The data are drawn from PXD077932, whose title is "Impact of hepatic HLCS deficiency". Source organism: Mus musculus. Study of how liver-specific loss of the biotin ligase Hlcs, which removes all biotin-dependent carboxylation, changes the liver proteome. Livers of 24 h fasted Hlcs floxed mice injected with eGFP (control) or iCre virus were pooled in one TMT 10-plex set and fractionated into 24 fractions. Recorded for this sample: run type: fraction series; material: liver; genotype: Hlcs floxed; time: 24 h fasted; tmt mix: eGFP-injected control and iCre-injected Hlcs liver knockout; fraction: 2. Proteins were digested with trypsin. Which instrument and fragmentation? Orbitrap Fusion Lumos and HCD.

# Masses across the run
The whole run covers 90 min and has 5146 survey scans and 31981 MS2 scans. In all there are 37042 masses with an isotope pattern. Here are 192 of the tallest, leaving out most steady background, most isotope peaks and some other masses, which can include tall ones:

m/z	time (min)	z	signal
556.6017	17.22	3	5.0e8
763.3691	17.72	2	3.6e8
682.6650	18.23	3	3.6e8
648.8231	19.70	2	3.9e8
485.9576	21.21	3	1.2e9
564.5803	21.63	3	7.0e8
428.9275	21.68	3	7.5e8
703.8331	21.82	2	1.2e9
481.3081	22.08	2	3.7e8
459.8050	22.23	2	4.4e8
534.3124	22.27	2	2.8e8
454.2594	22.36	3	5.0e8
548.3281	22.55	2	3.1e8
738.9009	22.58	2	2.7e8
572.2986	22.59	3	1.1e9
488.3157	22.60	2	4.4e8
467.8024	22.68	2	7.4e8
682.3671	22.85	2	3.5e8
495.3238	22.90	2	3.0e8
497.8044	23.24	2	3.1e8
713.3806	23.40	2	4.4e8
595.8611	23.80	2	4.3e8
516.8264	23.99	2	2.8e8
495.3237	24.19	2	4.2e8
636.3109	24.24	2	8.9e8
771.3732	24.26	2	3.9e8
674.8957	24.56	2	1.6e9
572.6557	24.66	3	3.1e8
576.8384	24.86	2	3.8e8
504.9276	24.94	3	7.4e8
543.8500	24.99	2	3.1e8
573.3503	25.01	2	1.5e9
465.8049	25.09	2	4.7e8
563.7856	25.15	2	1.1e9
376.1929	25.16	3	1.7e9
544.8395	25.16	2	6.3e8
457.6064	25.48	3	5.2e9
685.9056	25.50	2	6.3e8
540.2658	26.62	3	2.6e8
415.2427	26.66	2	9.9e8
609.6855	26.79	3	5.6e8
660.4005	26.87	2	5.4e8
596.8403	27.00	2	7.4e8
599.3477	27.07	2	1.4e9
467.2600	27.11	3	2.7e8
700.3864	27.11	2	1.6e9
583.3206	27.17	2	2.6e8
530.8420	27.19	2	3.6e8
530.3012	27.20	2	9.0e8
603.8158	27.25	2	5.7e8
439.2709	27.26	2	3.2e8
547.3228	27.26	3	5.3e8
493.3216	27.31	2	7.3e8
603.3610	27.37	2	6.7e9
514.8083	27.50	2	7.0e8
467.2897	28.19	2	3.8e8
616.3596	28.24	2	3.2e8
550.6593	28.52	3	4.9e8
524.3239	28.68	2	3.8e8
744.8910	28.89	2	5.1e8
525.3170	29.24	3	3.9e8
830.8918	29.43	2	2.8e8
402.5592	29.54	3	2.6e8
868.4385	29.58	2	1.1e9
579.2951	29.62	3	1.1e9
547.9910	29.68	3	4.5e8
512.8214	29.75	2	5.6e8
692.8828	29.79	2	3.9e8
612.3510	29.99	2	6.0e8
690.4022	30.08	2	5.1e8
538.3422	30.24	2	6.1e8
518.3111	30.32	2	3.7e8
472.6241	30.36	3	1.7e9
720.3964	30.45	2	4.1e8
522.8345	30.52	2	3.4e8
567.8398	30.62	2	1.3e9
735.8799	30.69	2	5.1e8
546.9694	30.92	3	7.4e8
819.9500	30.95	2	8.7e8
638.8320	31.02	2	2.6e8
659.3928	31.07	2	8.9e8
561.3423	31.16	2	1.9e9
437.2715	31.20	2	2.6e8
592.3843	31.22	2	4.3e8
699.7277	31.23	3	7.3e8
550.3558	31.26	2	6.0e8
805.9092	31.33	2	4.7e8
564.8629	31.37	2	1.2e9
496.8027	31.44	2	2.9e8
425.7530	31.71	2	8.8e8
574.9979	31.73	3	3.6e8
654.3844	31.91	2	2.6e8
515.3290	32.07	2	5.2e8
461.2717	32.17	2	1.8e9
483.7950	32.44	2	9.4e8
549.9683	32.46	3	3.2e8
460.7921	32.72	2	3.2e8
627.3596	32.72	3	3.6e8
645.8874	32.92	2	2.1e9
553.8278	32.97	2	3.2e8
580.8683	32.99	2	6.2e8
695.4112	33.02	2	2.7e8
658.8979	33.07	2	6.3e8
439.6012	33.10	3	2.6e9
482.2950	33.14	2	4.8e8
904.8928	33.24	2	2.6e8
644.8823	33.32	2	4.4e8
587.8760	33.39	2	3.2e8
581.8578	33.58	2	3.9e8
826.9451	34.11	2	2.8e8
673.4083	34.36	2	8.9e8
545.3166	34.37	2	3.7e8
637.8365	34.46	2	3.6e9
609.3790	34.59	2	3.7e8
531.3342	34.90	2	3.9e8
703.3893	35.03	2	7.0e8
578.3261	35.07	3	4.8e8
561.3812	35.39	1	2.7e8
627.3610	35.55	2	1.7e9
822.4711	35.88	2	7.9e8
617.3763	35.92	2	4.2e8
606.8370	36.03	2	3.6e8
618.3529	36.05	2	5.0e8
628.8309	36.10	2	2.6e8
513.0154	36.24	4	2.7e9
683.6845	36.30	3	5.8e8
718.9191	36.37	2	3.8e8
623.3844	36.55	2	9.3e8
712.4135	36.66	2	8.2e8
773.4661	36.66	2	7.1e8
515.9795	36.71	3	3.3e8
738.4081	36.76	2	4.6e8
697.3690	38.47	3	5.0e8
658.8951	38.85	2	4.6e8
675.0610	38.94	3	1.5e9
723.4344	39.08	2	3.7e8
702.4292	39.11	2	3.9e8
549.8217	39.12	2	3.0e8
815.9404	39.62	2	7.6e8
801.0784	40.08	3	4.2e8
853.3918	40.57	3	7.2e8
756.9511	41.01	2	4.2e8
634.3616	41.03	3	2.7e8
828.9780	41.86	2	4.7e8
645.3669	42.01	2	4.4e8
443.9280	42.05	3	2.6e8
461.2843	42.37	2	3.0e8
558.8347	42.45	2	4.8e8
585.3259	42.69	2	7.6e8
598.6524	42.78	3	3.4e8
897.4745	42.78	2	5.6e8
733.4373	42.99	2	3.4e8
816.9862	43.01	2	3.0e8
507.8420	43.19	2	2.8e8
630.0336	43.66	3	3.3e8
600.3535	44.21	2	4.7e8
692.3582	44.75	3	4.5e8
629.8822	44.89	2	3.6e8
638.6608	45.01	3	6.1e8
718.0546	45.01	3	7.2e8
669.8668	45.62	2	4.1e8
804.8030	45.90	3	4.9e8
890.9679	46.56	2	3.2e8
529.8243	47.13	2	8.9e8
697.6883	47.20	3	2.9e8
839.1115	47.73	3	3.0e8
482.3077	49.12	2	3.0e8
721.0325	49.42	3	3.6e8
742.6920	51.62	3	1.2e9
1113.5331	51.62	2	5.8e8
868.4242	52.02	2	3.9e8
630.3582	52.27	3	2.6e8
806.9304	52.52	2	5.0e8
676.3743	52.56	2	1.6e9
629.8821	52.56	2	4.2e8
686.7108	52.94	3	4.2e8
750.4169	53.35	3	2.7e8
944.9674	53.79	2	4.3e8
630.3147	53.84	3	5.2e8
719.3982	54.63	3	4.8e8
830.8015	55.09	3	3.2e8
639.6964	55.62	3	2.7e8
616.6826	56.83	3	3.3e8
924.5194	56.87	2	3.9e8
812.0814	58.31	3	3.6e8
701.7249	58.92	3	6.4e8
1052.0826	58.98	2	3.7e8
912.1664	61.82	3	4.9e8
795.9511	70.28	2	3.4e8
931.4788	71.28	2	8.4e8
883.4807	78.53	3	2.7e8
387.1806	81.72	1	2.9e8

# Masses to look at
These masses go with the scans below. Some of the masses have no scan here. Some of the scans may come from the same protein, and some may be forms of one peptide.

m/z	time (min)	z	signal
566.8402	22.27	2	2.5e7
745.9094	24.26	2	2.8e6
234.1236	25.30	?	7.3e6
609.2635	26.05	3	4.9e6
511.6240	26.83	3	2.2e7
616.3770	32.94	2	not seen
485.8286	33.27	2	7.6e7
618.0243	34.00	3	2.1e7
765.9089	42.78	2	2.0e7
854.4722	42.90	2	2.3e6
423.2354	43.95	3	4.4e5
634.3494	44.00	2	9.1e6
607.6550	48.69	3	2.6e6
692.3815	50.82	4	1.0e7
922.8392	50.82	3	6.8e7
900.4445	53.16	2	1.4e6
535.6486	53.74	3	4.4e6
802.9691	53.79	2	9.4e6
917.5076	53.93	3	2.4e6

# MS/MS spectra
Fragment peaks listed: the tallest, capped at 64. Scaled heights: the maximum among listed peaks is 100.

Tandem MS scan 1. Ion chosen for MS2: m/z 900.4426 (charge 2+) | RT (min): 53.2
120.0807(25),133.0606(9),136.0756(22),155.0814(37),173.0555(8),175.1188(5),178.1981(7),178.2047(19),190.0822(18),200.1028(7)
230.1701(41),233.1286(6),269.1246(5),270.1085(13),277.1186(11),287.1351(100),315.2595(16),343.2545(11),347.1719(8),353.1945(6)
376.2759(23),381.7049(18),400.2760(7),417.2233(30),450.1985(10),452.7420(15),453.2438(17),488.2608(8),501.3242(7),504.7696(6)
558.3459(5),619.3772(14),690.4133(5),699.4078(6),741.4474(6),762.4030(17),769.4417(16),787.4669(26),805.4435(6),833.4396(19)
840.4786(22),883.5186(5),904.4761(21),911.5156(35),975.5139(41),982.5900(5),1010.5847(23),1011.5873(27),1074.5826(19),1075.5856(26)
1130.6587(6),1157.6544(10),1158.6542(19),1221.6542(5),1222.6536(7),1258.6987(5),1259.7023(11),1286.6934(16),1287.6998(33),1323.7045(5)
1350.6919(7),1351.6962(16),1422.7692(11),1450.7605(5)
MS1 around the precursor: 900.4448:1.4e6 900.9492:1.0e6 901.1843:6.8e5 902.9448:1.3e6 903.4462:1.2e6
Peak annotations: 120.0807 -> imm F, 133.0606 -> y1, 136.0756 -> imm Y, 173.0555 -> y2-NH3, 190.0822 -> y2, 200.1028 -> int(GAA), 230.1701 -> tag ion, 269.1246 -> y3-H2O, 270.1085 -> y3-NH3, 287.1351 -> y3, 315.2595 -> a1, 343.2545 -> b1, 400.2760 -> b2, 450.1985 -> y4, 501.3242 -> b3, 558.3459 -> b4, 762.4030 -> b6, 769.4417 -> b7-CH4SO, 805.4435 -> a7, 833.4396 -> b7, 840.4786 -> b8-CH4SO, 904.4761 -> b8, 911.5156 -> b9-CH4SO, 975.5139 -> b9, 1010.5847 -> b10-CH4SO, 1011.5873 -> b10-CH4SO M+1, 1074.5826 -> b10, 1157.6544 -> b11-CH4SO, 1221.6542 -> b11, 1222.6536 -> b11 M+1, 1286.6934 -> b12-CH4SO, 1350.6919 -> b12
Putative IDs:
  (tmt)-IGTGM(ox)GAAAVFEYPGN: 99%
From: 3-ketoacyl-CoA thiolase A, peroxisomal (Acaa1a, Q921H8) (or a close relative)

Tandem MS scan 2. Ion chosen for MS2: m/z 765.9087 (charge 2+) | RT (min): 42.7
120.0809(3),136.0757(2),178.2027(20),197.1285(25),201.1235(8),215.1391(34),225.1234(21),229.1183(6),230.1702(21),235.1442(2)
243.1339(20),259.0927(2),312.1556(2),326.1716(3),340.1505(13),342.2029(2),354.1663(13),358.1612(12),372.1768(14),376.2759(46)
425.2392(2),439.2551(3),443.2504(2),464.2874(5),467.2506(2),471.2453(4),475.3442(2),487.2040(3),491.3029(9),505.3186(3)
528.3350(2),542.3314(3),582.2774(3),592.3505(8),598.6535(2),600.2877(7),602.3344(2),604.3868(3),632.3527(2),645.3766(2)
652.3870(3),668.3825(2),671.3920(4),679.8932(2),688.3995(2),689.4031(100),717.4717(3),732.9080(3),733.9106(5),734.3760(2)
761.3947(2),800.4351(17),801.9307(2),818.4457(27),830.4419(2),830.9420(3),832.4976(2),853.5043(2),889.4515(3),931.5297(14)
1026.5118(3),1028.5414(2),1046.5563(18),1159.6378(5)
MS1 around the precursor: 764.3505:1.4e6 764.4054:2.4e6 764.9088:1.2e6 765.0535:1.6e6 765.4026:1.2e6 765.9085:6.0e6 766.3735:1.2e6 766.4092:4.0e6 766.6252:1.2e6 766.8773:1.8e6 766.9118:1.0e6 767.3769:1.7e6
Peak annotations: 201.1235 -> int(ID-CO), 215.1391 -> a2, 225.1234 -> b2-H2O, 229.1183 -> int(ID), 230.1702 -> tag ion, 243.1339 -> b2, 340.1505 -> int(EID-H2O), 342.2029 -> int(IDI), 354.1663 -> b3-H2O, 358.1612 -> int(EID), 372.1768 -> b3, 376.2759 -> y1, 467.2506 -> b4-H2O, 471.2453 -> int(IEID), 491.3029 -> y2, 582.2774 -> b5-H2O, 592.3505 -> y3, 600.2877 -> b5, 671.3920 -> y4-H2O, 689.4031 -> y4, 800.4351 -> y5-H2O, 818.4457 -> y5, 931.5297 -> y6, 1028.5414 -> y7-H2O, 1046.5563 -> y7, 1159.6378 -> y8
Putative IDs:
  EIEIDIEPTDK(tmt): 99%
From: Ubiquitin-like protein NEDD8 (Nedd8, P29595)

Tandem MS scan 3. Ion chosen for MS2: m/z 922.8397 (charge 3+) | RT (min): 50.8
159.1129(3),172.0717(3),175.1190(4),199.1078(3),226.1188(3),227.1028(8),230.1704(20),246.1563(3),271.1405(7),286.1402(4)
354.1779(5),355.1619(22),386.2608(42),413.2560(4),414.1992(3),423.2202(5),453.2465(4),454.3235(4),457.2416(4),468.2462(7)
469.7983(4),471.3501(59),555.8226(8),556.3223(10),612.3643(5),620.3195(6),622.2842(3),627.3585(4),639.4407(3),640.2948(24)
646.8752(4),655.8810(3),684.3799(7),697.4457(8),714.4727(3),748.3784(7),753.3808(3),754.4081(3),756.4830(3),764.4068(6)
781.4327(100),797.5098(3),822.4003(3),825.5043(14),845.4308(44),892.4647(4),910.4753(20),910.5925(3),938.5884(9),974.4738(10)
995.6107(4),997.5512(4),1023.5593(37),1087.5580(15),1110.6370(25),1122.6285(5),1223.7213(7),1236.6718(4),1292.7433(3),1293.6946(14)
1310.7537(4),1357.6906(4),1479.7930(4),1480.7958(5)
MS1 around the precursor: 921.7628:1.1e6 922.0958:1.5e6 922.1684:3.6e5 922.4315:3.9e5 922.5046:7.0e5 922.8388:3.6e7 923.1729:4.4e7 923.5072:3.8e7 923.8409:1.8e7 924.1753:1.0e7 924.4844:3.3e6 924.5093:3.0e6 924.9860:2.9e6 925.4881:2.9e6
Peak annotations: 175.1190 -> y1, 226.1188 -> int(PGA), 230.1704 -> tag ion, 246.1563 -> y2, 271.1405 -> int(VGN), 286.1402 -> int(LGD), 354.1779 -> int(PGAGA), 355.1619 -> int(PEQ), 413.2560 -> b5 2+, 414.1992 -> int(QLGD), 423.2202 -> y9 2+, 453.2465 -> int(PGAGAV), 454.3235 -> b2-NH3, 468.2462 -> int(PEQL), 469.7983 -> b6 2+, 471.3501 -> b2, 555.8226 -> b8 2+, 556.3223 -> y6-CH4SO, 612.3643 -> b9 2+, 620.3195 -> y6, 627.3585 -> y7-CH4SO, 640.2948 -> int(PEQLGD), 646.8752 -> b10-H2O 2+, 655.8810 -> b10 2+, 684.3799 -> y8-CH4SO, 697.4457 -> b4, 748.3784 -> y8, 781.4327 -> y9-CH4SO, 797.5098 -> a5, 825.5043 -> b5, 845.4308 -> y9, 910.4753 -> y10-CH4SO, 910.5925 -> a6, 938.5884 -> b6, 974.4738 -> y10, 995.6107 -> b7, 1023.5593 -> y11-CH4SO, 1087.5580 -> y11, 1110.6370 -> b8, 1122.6285 -> y12-CH4SO, 1223.7213 -> b9, 1236.6718 -> y13-CH4SO, 1292.7433 -> b10-H2O, 1293.6946 -> y14-CH4SO, 1310.7537 -> b10, 1357.6906 -> y14, 1479.7930 -> y16-CH4SO, 1480.7958 -> y16-CH4SO M+1
Putative IDs:
  LK(tmt)PEQLGDISVGNVLEPGAGAVM(ox)AR: 99%
From: 3-ketoacyl-CoA thiolase A, peroxisomal (Acaa1a, Q921H8)

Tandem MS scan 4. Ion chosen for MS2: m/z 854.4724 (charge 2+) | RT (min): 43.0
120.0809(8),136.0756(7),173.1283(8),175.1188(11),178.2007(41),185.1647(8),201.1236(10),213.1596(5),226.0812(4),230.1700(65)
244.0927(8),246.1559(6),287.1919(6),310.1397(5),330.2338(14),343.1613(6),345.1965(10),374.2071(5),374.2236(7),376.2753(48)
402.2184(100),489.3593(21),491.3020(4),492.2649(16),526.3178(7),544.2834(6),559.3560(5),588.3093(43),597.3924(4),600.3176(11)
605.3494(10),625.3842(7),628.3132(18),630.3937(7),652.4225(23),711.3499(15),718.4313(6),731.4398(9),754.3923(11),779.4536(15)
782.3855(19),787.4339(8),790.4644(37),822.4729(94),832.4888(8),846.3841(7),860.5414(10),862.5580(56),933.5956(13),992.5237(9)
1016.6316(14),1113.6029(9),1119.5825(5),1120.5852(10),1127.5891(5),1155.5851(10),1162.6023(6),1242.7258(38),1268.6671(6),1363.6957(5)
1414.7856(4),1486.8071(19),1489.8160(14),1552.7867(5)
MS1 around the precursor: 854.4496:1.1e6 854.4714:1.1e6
Peak annotations: 136.0756 -> imm Y, 230.1700 -> tag ion, 287.1919 -> b1, 374.2071 -> int(PLY), 374.2236 -> a2, 376.2753 -> y1, 402.2184 -> b2, 489.3593 -> y2, 600.3176 -> a4, 628.3132 -> b4, 652.4225 -> y3, 711.3499 -> b5-CH4SO, 782.3855 -> b6-CH4SO, 822.4729 -> precursor-CH4SO 2+, 846.3841 -> b6, 862.5580 -> y5, 933.5956 -> y6, 992.5237 -> b8-CH4SO, 1016.6316 -> y7-CH4SO, 1155.5851 -> b9-CH4SO, 1242.7258 -> y9-CH4SO, 1268.6671 -> b10-CH4SO
Putative IDs:
  (tmt)-GDPEM(ox)APLYLK(tmt): 99%
From: E3 ubiquitin-protein ligase HECTD1 (Hectd1, Q69ZR2)

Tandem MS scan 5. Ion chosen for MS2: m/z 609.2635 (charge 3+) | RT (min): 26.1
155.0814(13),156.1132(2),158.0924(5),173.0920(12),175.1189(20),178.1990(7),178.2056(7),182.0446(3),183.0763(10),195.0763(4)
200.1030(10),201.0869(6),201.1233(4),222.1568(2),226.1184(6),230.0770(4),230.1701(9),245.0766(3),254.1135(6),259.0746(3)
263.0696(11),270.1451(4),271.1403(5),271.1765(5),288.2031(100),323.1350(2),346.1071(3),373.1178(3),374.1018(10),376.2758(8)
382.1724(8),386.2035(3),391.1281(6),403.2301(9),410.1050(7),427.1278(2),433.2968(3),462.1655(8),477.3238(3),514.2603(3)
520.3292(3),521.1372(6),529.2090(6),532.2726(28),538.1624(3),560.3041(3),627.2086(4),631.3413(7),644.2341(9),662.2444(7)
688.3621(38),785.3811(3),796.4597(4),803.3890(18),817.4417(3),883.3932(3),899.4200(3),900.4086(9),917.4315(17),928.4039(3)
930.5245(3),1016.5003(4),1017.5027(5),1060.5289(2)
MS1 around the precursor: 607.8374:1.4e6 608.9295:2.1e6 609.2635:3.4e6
Peak annotations: none
Putative IDs: none found

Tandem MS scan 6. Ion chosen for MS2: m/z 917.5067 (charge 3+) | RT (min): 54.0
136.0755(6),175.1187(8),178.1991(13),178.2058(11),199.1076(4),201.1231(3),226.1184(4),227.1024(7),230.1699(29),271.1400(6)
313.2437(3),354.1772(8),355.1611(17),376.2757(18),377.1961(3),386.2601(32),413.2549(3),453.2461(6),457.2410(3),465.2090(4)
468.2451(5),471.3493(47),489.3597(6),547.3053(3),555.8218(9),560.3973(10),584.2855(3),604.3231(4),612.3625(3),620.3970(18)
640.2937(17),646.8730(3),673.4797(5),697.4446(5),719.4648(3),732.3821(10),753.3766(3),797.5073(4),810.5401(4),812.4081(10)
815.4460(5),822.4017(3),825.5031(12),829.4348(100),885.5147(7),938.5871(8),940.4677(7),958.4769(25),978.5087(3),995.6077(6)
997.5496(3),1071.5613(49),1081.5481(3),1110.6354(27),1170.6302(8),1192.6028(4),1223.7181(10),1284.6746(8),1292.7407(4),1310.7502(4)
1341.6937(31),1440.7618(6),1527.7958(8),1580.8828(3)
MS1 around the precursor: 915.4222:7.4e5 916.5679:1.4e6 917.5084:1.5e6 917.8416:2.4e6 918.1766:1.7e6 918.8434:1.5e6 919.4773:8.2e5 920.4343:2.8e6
Compared with scan 3, this peptide measures about 16.00 Da lighter. Recurring here: scan 3's b6, b7, b8, b8 2+, b9, b9 2+, b10 and y1. Shifted by that mass: that scan's y6 to 604.3231, y8 to 732.3821, y9 to 829.4348, y10 to 958.4769, y11 to 1071.5613.
Peak annotations: 175.1187 -> y1, 199.1076 -> int(PE-CO), 201.1231 -> int(IS), 226.1184 -> int(PGA), 227.1024 -> int(PE), 230.1699 -> tag ion, 271.1400 -> int(VGN), 354.1772 -> int(PGAGA), 355.1611 -> int(PEQ), 377.1961 -> y3, 413.2549 -> b5 2+, 453.2461 -> int(PGAGAV), 468.2451 -> int(PEQL), 471.3493 -> b2, 547.3053 -> y5, 555.8218 -> b8 2+, 604.3231 -> y6, 612.3625 -> b9 2+, 640.2937 -> int(PEQLGD), 646.8730 -> b10-H2O 2+, 697.4446 -> b4, 732.3821 -> y8, 797.5073 -> a5, 812.4081 -> y9-NH3, 825.5031 -> b5, 829.4348 -> y9, 938.5871 -> b6, 940.4677 -> y10-H2O, 958.4769 -> y10, 995.6077 -> b7, 1071.5613 -> y11, 1110.6354 -> b8, 1170.6302 -> y12, 1223.7181 -> b9, 1284.6746 -> y13, 1292.7407 -> b10-H2O, 1310.7502 -> b10, 1341.6937 -> y14, 1440.7618 -> y15, 1527.7958 -> y16, 1580.8828 -> b13
Putative IDs:
  LK(tmt)PEQLGDISVGNVLEPGAGAVMAR: 99%
From: 3-ketoacyl-CoA thiolase A, peroxisomal (Acaa1a, Q921H8)

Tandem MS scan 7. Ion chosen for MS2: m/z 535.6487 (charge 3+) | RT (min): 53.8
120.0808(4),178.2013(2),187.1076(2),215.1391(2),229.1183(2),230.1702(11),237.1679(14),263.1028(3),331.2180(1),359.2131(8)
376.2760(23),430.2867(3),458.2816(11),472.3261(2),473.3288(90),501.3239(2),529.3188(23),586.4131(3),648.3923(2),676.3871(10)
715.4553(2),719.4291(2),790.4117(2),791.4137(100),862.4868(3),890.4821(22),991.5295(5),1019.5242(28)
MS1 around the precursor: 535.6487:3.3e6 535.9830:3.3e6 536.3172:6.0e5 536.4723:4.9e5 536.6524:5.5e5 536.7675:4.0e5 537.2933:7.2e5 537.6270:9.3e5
Peak annotations: 120.0808 -> imm F, 229.1183 -> int(VE), 230.1702 -> tag ion, 237.1679 -> y2 2+, 263.1028 -> int(FD), 331.2180 -> a1, 359.2131 -> b1, 376.2760 -> y1, 430.2867 -> a2, 458.2816 -> b2, 473.3288 -> y2, 501.3239 -> a3, 529.3188 -> b3, 586.4131 -> y3, 648.3923 -> a4, 676.3871 -> b4, 715.4553 -> y4, 791.4137 -> b5, 862.4868 -> a6, 890.4821 -> b6, 991.5295 -> a7, 1019.5242 -> b7
Putative IDs:
  (tmt)-EVAFDVEIPK(tmt): 99%
From: Inter-alpha-trypsin inhibitor heavy chain H1 (Itih1, Q61702)

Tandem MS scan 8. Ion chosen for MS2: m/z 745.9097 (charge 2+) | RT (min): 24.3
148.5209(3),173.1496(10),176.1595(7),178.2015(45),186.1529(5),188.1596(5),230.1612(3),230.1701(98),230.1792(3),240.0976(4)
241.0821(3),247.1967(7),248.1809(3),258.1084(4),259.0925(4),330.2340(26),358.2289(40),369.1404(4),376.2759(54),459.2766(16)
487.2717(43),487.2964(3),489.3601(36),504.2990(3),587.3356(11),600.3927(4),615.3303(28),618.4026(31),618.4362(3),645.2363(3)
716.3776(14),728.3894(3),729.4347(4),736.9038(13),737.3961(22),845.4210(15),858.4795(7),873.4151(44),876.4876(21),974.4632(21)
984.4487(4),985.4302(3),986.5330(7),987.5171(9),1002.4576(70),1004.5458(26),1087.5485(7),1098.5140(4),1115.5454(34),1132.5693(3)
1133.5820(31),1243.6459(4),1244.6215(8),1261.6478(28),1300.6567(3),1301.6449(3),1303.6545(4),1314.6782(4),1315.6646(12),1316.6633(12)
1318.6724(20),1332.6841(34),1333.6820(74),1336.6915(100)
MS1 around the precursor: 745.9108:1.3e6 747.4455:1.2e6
Peak annotations: 230.1701 -> tag ion, 240.0976 -> int(EQ-H2O), 241.0821 -> int(EE-H2O), 258.1084 -> int(EQ), 259.0925 -> int(EE), 330.2340 -> a1, 358.2289 -> b1, 376.2759 -> y1, 459.2766 -> a2, 487.2717 -> b2, 489.3601 -> y2, 587.3356 -> a3, 600.3927 -> y3-H2O, 615.3303 -> b3, 618.4026 -> y3, 729.4347 -> y4-H2O, 736.9038 -> precursor-H2O 2+, 737.3961 -> precursor-NH3 2+, 845.4210 -> a5, 858.4795 -> y5-H2O, 873.4151 -> b5, 876.4876 -> y5, 974.4632 -> a6, 984.4487 -> b6-H2O, 985.4302 -> b6-NH3, 986.5330 -> y6-H2O, 987.5171 -> y6-NH3, 1002.4576 -> b6, 1004.5458 -> y6, 1087.5485 -> a7, 1098.5140 -> b7-NH3, 1115.5454 -> b7, 1133.5820 -> y7
Putative IDs:
  (tmt)-QEQEEELK(tmt): 99%
From: DnaJ homolog subfamily C member 25 (Dnajc25, A2ALW5)

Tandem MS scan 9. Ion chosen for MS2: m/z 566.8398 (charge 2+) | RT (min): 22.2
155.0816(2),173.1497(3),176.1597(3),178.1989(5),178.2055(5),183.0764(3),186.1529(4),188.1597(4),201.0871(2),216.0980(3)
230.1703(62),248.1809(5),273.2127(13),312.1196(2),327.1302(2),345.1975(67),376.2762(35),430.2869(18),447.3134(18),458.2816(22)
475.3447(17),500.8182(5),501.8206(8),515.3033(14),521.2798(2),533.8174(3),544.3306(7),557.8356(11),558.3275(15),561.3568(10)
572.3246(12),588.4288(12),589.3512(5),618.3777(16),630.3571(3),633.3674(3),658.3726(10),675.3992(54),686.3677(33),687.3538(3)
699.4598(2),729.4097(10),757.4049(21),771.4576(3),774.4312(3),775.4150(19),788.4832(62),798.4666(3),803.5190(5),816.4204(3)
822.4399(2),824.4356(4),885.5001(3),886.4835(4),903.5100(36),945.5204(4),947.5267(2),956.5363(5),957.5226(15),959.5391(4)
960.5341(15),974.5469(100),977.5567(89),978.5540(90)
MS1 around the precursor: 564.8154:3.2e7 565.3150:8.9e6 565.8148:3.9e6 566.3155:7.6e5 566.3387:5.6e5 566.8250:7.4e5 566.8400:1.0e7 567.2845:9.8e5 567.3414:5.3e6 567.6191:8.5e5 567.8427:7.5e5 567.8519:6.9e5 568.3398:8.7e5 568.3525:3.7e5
Peak annotations: 230.1703 -> tag ion, 345.1975 -> b1, 376.2762 -> y1, 430.2869 -> a2, 447.3134 -> y2, 458.2816 -> b2, 515.3033 -> b3, 544.3306 -> y3-NH3, 557.8356 -> precursor-H2O 2+, 558.3275 -> precursor-NH3 2+, 561.3568 -> y3, 572.3246 -> b4, 618.3777 -> y4, 658.3726 -> y5-NH3, 675.3992 -> y5, 686.3677 -> b5, 729.4097 -> a6, 757.4049 -> b6, 771.4576 -> y6-NH3, 788.4832 -> y6
Putative IDs:
  (tmt)-DLGGNAK(tmt): 99%
From: Isocitrate dehydrogenase [NAD] subunit alpha, mitochondrial (Idh3a, Q9D6R2)

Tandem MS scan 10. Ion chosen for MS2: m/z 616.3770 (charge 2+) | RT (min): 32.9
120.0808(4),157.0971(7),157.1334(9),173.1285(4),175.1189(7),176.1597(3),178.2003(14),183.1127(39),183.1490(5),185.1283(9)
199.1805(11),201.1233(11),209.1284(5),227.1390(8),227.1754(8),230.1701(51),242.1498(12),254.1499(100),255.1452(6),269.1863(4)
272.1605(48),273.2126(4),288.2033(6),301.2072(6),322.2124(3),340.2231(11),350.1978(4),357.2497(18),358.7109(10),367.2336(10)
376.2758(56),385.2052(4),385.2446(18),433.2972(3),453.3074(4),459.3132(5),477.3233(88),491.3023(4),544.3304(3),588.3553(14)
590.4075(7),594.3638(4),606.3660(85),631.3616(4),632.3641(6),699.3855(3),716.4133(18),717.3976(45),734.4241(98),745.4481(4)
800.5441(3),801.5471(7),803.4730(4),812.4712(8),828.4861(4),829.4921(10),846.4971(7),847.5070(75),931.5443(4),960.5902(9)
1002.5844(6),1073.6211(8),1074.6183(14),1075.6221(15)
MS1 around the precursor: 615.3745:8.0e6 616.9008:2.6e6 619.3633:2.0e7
Peak annotations: 157.1334 -> int(AL-CO), 173.1285 -> a2, 183.1127 -> b2-H2O, 185.1283 -> int(AL), 199.1805 -> int(LL-CO), 201.1233 -> b2, 227.1754 -> int(LL), 230.1701 -> tag ion, 242.1498 -> int(LQ), 254.1499 -> b3-H2O, 272.1605 -> b3, 357.2497 -> a4, 358.7109 -> y4-H2O 2+, 367.2336 -> b4-H2O, 376.2758 -> y1, 385.2446 -> b4, 459.3132 -> y2-H2O, 477.3233 -> y2, 588.3553 -> y3-H2O, 606.3660 -> y3, 716.4133 -> y4-H2O, 717.3976 -> y4-NH3, 734.4241 -> y4, 829.4921 -> y5-H2O, 847.5070 -> y5, 960.5902 -> y6
Putative IDs:
  LSALLQETK(tmt): 99%
From: General vesicular transport factor p115 (Uso1, Q9Z1Z0)

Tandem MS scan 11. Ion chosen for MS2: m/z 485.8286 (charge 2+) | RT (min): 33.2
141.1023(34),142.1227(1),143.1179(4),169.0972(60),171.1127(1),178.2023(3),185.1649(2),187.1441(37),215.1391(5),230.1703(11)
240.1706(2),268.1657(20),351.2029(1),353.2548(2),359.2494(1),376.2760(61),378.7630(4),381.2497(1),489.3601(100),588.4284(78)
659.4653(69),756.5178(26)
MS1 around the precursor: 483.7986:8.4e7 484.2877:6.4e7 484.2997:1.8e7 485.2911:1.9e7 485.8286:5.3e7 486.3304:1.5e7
Peak annotations: 141.1023 -> int(PA-CO), 143.1179 -> int(AV-CO), 169.0972 -> int(PA), 171.1127 -> int(AV), 187.1441 -> a2, 215.1391 -> b2, 230.1703 -> tag ion, 268.1657 -> int(PAV), 359.2494 -> y1-NH3, 376.2760 -> y1, 378.7630 -> y5 2+, 381.2497 -> int(LPAV), 489.3601 -> y2, 588.4284 -> y3, 659.4653 -> y4, 756.5178 -> y5
Putative IDs:
  TLPAVLK(tmt): 99%
From: Pyrethroid hydrolase Ces2e (Ces2e, Q8BK48) (or a close relative)

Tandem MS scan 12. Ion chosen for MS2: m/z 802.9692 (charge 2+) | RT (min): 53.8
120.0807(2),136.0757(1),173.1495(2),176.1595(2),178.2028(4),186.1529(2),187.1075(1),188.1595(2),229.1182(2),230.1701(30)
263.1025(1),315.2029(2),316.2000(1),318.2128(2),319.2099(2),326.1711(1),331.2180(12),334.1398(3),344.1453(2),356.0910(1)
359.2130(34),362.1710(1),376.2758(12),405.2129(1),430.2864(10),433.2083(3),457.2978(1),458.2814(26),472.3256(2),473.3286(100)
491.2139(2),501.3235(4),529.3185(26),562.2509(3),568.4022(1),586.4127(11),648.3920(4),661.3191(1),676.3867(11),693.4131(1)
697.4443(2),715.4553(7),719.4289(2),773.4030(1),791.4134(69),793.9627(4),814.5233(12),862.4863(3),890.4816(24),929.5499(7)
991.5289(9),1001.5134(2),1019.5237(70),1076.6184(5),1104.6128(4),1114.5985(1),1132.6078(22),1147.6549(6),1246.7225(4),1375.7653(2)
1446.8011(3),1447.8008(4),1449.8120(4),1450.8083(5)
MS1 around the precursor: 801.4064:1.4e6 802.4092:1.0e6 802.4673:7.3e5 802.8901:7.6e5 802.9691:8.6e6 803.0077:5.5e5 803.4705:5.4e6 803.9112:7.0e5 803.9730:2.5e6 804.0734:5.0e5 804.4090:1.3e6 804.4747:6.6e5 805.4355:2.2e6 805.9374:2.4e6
The same neutral mass as scan 7, in a different charge state and at about the same time. Recurring here: scan 7's b4, b5, b6, b7, y1, y2, y3 and y4.
Peak annotations: 120.0807 -> imm F, 229.1182 -> int(VE), 230.1701 -> tag ion, 263.1025 -> int(FD), 331.2180 -> a1, 334.1398 -> int(AFD), 344.1453 -> int(DVE), 359.2130 -> b1, 362.1710 -> int(FDV), 376.2758 -> y1, 430.2864 -> a2, 433.2083 -> int(VAFD), 458.2814 -> b2, 473.3286 -> y2, 491.2139 -> int(FDVE), 501.3235 -> a3, 529.3185 -> b3, 568.4022 -> y3-H2O, 586.4127 -> y3, 648.3920 -> a4, 676.3867 -> b4, 697.4443 -> y4-H2O, 715.4553 -> y4, 773.4030 -> b5-H2O, 791.4134 -> b5, 793.9627 -> precursor-H2O 2+, 814.5233 -> y5, 862.4863 -> a6, 890.4816 -> b6, 929.5499 -> y6, 991.5289 -> a7, 1001.5134 -> b7-H2O, 1019.5237 -> b7, 1076.6184 -> y7, 1104.6128 -> a8, 1114.5985 -> b8-H2O, 1132.6078 -> b8, 1147.6549 -> y8, 1246.7225 -> y9
Putative IDs:
  (tmt)-EVAFDVEIPK(tmt): 99%
From: Inter-alpha-trypsin inhibitor heavy chain H1 (Itih1, Q61702)

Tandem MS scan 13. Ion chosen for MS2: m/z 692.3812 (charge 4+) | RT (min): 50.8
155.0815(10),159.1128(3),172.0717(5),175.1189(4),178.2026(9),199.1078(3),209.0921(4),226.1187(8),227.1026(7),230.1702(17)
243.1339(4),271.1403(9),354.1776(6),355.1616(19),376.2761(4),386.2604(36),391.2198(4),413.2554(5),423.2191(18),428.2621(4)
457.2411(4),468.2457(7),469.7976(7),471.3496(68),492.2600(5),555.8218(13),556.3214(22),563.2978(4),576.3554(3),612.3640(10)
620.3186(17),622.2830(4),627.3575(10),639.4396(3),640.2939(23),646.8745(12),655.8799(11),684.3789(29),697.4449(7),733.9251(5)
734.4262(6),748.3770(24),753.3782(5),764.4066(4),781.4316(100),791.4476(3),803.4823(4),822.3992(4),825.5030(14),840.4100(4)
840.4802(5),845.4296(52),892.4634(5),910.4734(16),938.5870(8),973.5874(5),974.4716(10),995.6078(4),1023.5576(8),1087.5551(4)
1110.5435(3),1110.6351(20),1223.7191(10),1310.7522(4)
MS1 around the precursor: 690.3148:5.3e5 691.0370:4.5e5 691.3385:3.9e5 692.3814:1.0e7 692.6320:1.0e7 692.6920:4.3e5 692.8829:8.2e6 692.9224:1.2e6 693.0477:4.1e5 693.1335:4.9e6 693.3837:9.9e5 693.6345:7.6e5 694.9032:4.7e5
The same neutral mass as scan 3, at another charge and at about the same time. Recurring here: that scan's b10 2+, y1, y6, y8, y9, y9 2+, y10 and y11.
Peak annotations: 155.0815 -> int(PG), 172.0717 -> int(GN), 175.1189 -> y1, 199.1078 -> int(PE-CO), 209.0921 -> int(PE-H2O), 226.1187 -> int(PGA), 227.1026 -> int(PE), 230.1702 -> tag ion, 243.1339 -> int(LE), 271.1403 -> int(VGN), 354.1776 -> int(PGAGA), 355.1616 -> int(PEQ), 391.2198 -> y9-CH4SO 2+, 413.2554 -> b5 2+, 423.2191 -> y9 2+, 428.2621 -> y4-CH4SO, 468.2457 -> int(PEQL), 469.7976 -> b6 2+, 471.3496 -> b2, 492.2600 -> y4, 555.8218 -> b8 2+, 556.3214 -> y6-CH4SO, 563.2978 -> y5, 612.3640 -> b9 2+, 620.3186 -> y6, 627.3575 -> y7-CH4SO, 640.2939 -> int(PEQLGD), 646.8745 -> b10-H2O 2+, 655.8799 -> b10 2+, 684.3789 -> y8-CH4SO, 697.4449 -> b4, 733.9251 -> b12 2+, 734.4262 -> b12 2+ M+1, 748.3770 -> y8, 781.4316 -> y9-CH4SO, 825.5030 -> b5, 840.4802 -> b14 2+, 845.4296 -> y9, 910.4734 -> y10-CH4SO, 938.5870 -> b6, 974.4716 -> y10, 995.6078 -> b7, 1023.5576 -> y11-CH4SO, 1087.5551 -> y11, 1110.6351 -> b8, 1223.7191 -> b9, 1310.7522 -> b10
Putative IDs:
  LK(tmt)PEQLGDISVGNVLEPGAGAVM(ox)AR: 99%
From: 3-ketoacyl-CoA thiolase A, peroxisomal (Acaa1a, Q921H8)

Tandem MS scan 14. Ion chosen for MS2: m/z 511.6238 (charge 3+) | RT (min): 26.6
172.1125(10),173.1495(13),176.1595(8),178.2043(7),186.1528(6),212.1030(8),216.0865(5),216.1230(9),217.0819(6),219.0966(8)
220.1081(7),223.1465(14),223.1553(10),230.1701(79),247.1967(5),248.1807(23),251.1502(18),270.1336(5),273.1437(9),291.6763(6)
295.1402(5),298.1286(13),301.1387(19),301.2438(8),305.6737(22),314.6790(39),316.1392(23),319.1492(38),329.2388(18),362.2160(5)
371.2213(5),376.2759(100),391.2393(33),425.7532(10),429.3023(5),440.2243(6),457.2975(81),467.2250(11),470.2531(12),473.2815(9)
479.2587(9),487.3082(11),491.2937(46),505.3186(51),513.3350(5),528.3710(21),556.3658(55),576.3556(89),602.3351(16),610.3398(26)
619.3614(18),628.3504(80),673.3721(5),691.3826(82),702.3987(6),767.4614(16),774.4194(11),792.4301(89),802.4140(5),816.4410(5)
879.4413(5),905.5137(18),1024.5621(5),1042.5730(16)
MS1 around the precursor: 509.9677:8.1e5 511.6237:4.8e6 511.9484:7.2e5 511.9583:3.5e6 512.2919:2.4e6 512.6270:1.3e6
Peak annotations: 230.1701 -> tag ion, 301.2438 -> a1, 329.2388 -> b1, 376.2759 -> y1, 429.3023 -> a2, 457.2975 -> b2, 528.3710 -> a3, 556.3658 -> b3, 602.3351 -> y3-NH3, 619.3614 -> y3, 702.3987 -> y4-CH4SO, 767.4614 -> b5, 816.4410 -> y5-CH4SO
Putative IDs:
  (tmt)-VQVPNM(ox)QDK(tmt): 99%
From: Splicing factor 3A subunit 1 (Sf3a1, Q8K4Z5)

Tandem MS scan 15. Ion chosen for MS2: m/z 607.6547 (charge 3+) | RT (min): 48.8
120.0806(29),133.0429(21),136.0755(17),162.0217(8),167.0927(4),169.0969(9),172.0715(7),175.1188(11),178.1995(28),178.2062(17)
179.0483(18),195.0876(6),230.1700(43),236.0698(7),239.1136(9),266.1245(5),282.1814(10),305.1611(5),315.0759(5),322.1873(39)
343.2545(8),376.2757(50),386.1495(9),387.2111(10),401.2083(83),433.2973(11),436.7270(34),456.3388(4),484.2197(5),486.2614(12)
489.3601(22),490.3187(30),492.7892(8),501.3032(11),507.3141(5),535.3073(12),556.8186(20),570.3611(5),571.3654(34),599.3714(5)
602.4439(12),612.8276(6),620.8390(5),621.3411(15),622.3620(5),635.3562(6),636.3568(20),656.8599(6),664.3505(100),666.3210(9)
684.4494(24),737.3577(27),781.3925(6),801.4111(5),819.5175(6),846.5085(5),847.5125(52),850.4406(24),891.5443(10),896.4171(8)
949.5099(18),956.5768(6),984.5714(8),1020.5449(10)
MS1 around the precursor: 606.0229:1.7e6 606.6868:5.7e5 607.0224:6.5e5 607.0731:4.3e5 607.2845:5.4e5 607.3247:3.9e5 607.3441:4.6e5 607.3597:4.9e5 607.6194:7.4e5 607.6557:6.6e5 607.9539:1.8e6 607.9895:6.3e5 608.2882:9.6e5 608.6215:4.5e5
Peak annotations: 120.0806 -> imm F, 175.1188 -> y1, 230.1700 -> tag ion, 305.1611 -> y2-NH3, 322.1873 -> y2, 401.2083 -> b5 2+, 436.7270 -> b6 2+, 486.2614 -> b7 2+, 507.3141 -> a3, 535.3073 -> b3, 636.3568 -> a4, 664.3505 -> b4, 666.3210 -> y6, 737.3577 -> y7, 801.4111 -> b5, 850.4406 -> y8, 949.5099 -> y9, 1020.5449 -> y10
Putative IDs:
  (tmt)-GTFEHAVLAAGTDFR: 99%
From: Pre-mRNA-processing factor 39 (Prpf39, Q8K2Z2)

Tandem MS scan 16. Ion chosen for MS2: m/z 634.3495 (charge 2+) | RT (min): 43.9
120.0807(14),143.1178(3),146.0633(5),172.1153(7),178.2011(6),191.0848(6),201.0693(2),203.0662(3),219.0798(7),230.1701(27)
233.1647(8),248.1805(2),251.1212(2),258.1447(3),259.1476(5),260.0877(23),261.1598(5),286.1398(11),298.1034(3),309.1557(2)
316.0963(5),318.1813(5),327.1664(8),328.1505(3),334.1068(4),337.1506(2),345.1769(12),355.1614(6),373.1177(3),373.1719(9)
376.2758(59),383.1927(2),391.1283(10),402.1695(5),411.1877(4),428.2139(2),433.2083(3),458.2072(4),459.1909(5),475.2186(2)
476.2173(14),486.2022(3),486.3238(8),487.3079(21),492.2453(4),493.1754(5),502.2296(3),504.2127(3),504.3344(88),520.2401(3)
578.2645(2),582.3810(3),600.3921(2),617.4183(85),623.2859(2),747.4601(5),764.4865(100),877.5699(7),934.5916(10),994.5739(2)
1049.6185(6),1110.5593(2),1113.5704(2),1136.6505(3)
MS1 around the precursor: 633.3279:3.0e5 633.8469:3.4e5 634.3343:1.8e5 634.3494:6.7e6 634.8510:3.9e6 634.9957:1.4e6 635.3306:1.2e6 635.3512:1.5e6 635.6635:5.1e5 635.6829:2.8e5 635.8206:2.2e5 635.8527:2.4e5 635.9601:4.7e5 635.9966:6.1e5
Peak annotations: 120.0807 -> imm F, 191.0848 -> a2, 201.0693 -> b2-H2O, 203.0662 -> int(SD), 219.0798 -> b2, 230.1701 -> tag ion, 233.1647 -> int(LF-CO), 260.0877 -> int(SDG), 261.1598 -> int(LF), 286.1398 -> int(DGL), 316.0963 -> b3-H2O, 318.1813 -> int(GLF), 334.1068 -> b3, 373.1177 -> b4-H2O, 373.1719 -> int(SDGL), 376.2758 -> y1, 391.1283 -> b4, 433.2083 -> int(DGLF), 476.2173 -> a5, 486.2022 -> b5-H2O, 486.3238 -> y2-H2O, 487.3079 -> y2-NH3, 504.2127 -> b5, 504.3344 -> y2, 600.3921 -> y3-NH3, 617.4183 -> y3, 747.4601 -> y4-NH3, 764.4865 -> y4, 877.5699 -> y5, 934.5916 -> y6, 1049.6185 -> y7, 1136.6505 -> y8
Putative IDs:
  MSDGLFLQK(tmt): 99%
From: Isocitrate dehydrogenase [NAD] subunit alpha, mitochondrial (Idh3a, Q9D6R2)

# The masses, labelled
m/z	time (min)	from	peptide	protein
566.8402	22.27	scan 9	(tmt)-DLGGNAK(tmt)	Idh3a
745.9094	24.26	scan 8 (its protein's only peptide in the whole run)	(tmt)-QEQEEELK(tmt)	Dnajc25 (rests on one peptide)
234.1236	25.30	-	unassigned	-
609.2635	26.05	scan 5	unassigned	-
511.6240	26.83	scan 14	(tmt)-VQVPNM(ox)QDK(tmt)	Sf3a1
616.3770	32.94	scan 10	LSALLQETK(tmt)	Uso1
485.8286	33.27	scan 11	TLPAVLK(tmt)	Ces2e (or a close relative)
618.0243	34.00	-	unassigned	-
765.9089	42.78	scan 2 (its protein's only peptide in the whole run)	EIEIDIEPTDK(tmt)	Nedd8 (rests on one peptide)
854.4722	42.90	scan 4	(tmt)-GDPEM(ox)APLYLK(tmt)	Hectd1
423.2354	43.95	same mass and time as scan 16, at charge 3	MSDGLFLQK(tmt)	Idh3a
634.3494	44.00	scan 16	MSDGLFLQK(tmt)	Idh3a
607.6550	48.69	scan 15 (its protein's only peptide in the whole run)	(tmt)-GTFEHAVLAAGTDFR	Prpf39 (rests on one peptide)
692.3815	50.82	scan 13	LK(tmt)PEQLGDISVGNVLEPGAGAVM(ox)AR	Acaa1a
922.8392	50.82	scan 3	LK(tmt)PEQLGDISVGNVLEPGAGAVM(ox)AR	Acaa1a
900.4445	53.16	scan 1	(tmt)-IGTGM(ox)GAAAVFEYPGN	Acaa1a (or a close relative)
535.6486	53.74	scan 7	(tmt)-EVAFDVEIPK(tmt)	Itih1
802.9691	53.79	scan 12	(tmt)-EVAFDVEIPK(tmt)	Itih1
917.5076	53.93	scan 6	LK(tmt)PEQLGDISVGNVLEPGAGAVMAR	Acaa1a

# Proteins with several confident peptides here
- Scans 1, 3, 6 and 13: 2 peptides of 3-ketoacyl-CoA thiolase A, peroxisomal (Acaa1a, Q921H8). These scans cover residues 78-102 and 409-424 of its 424 residues. 1 of the peptides could also come from a close relative.
- Scans 9 and 16: 2 peptides of Isocitrate dehydrogenase [NAD] subunit alpha, mitochondrial (Idh3a, Q9D6R2). These scans cover residues 206-214 and 344-350 of its 366 residues.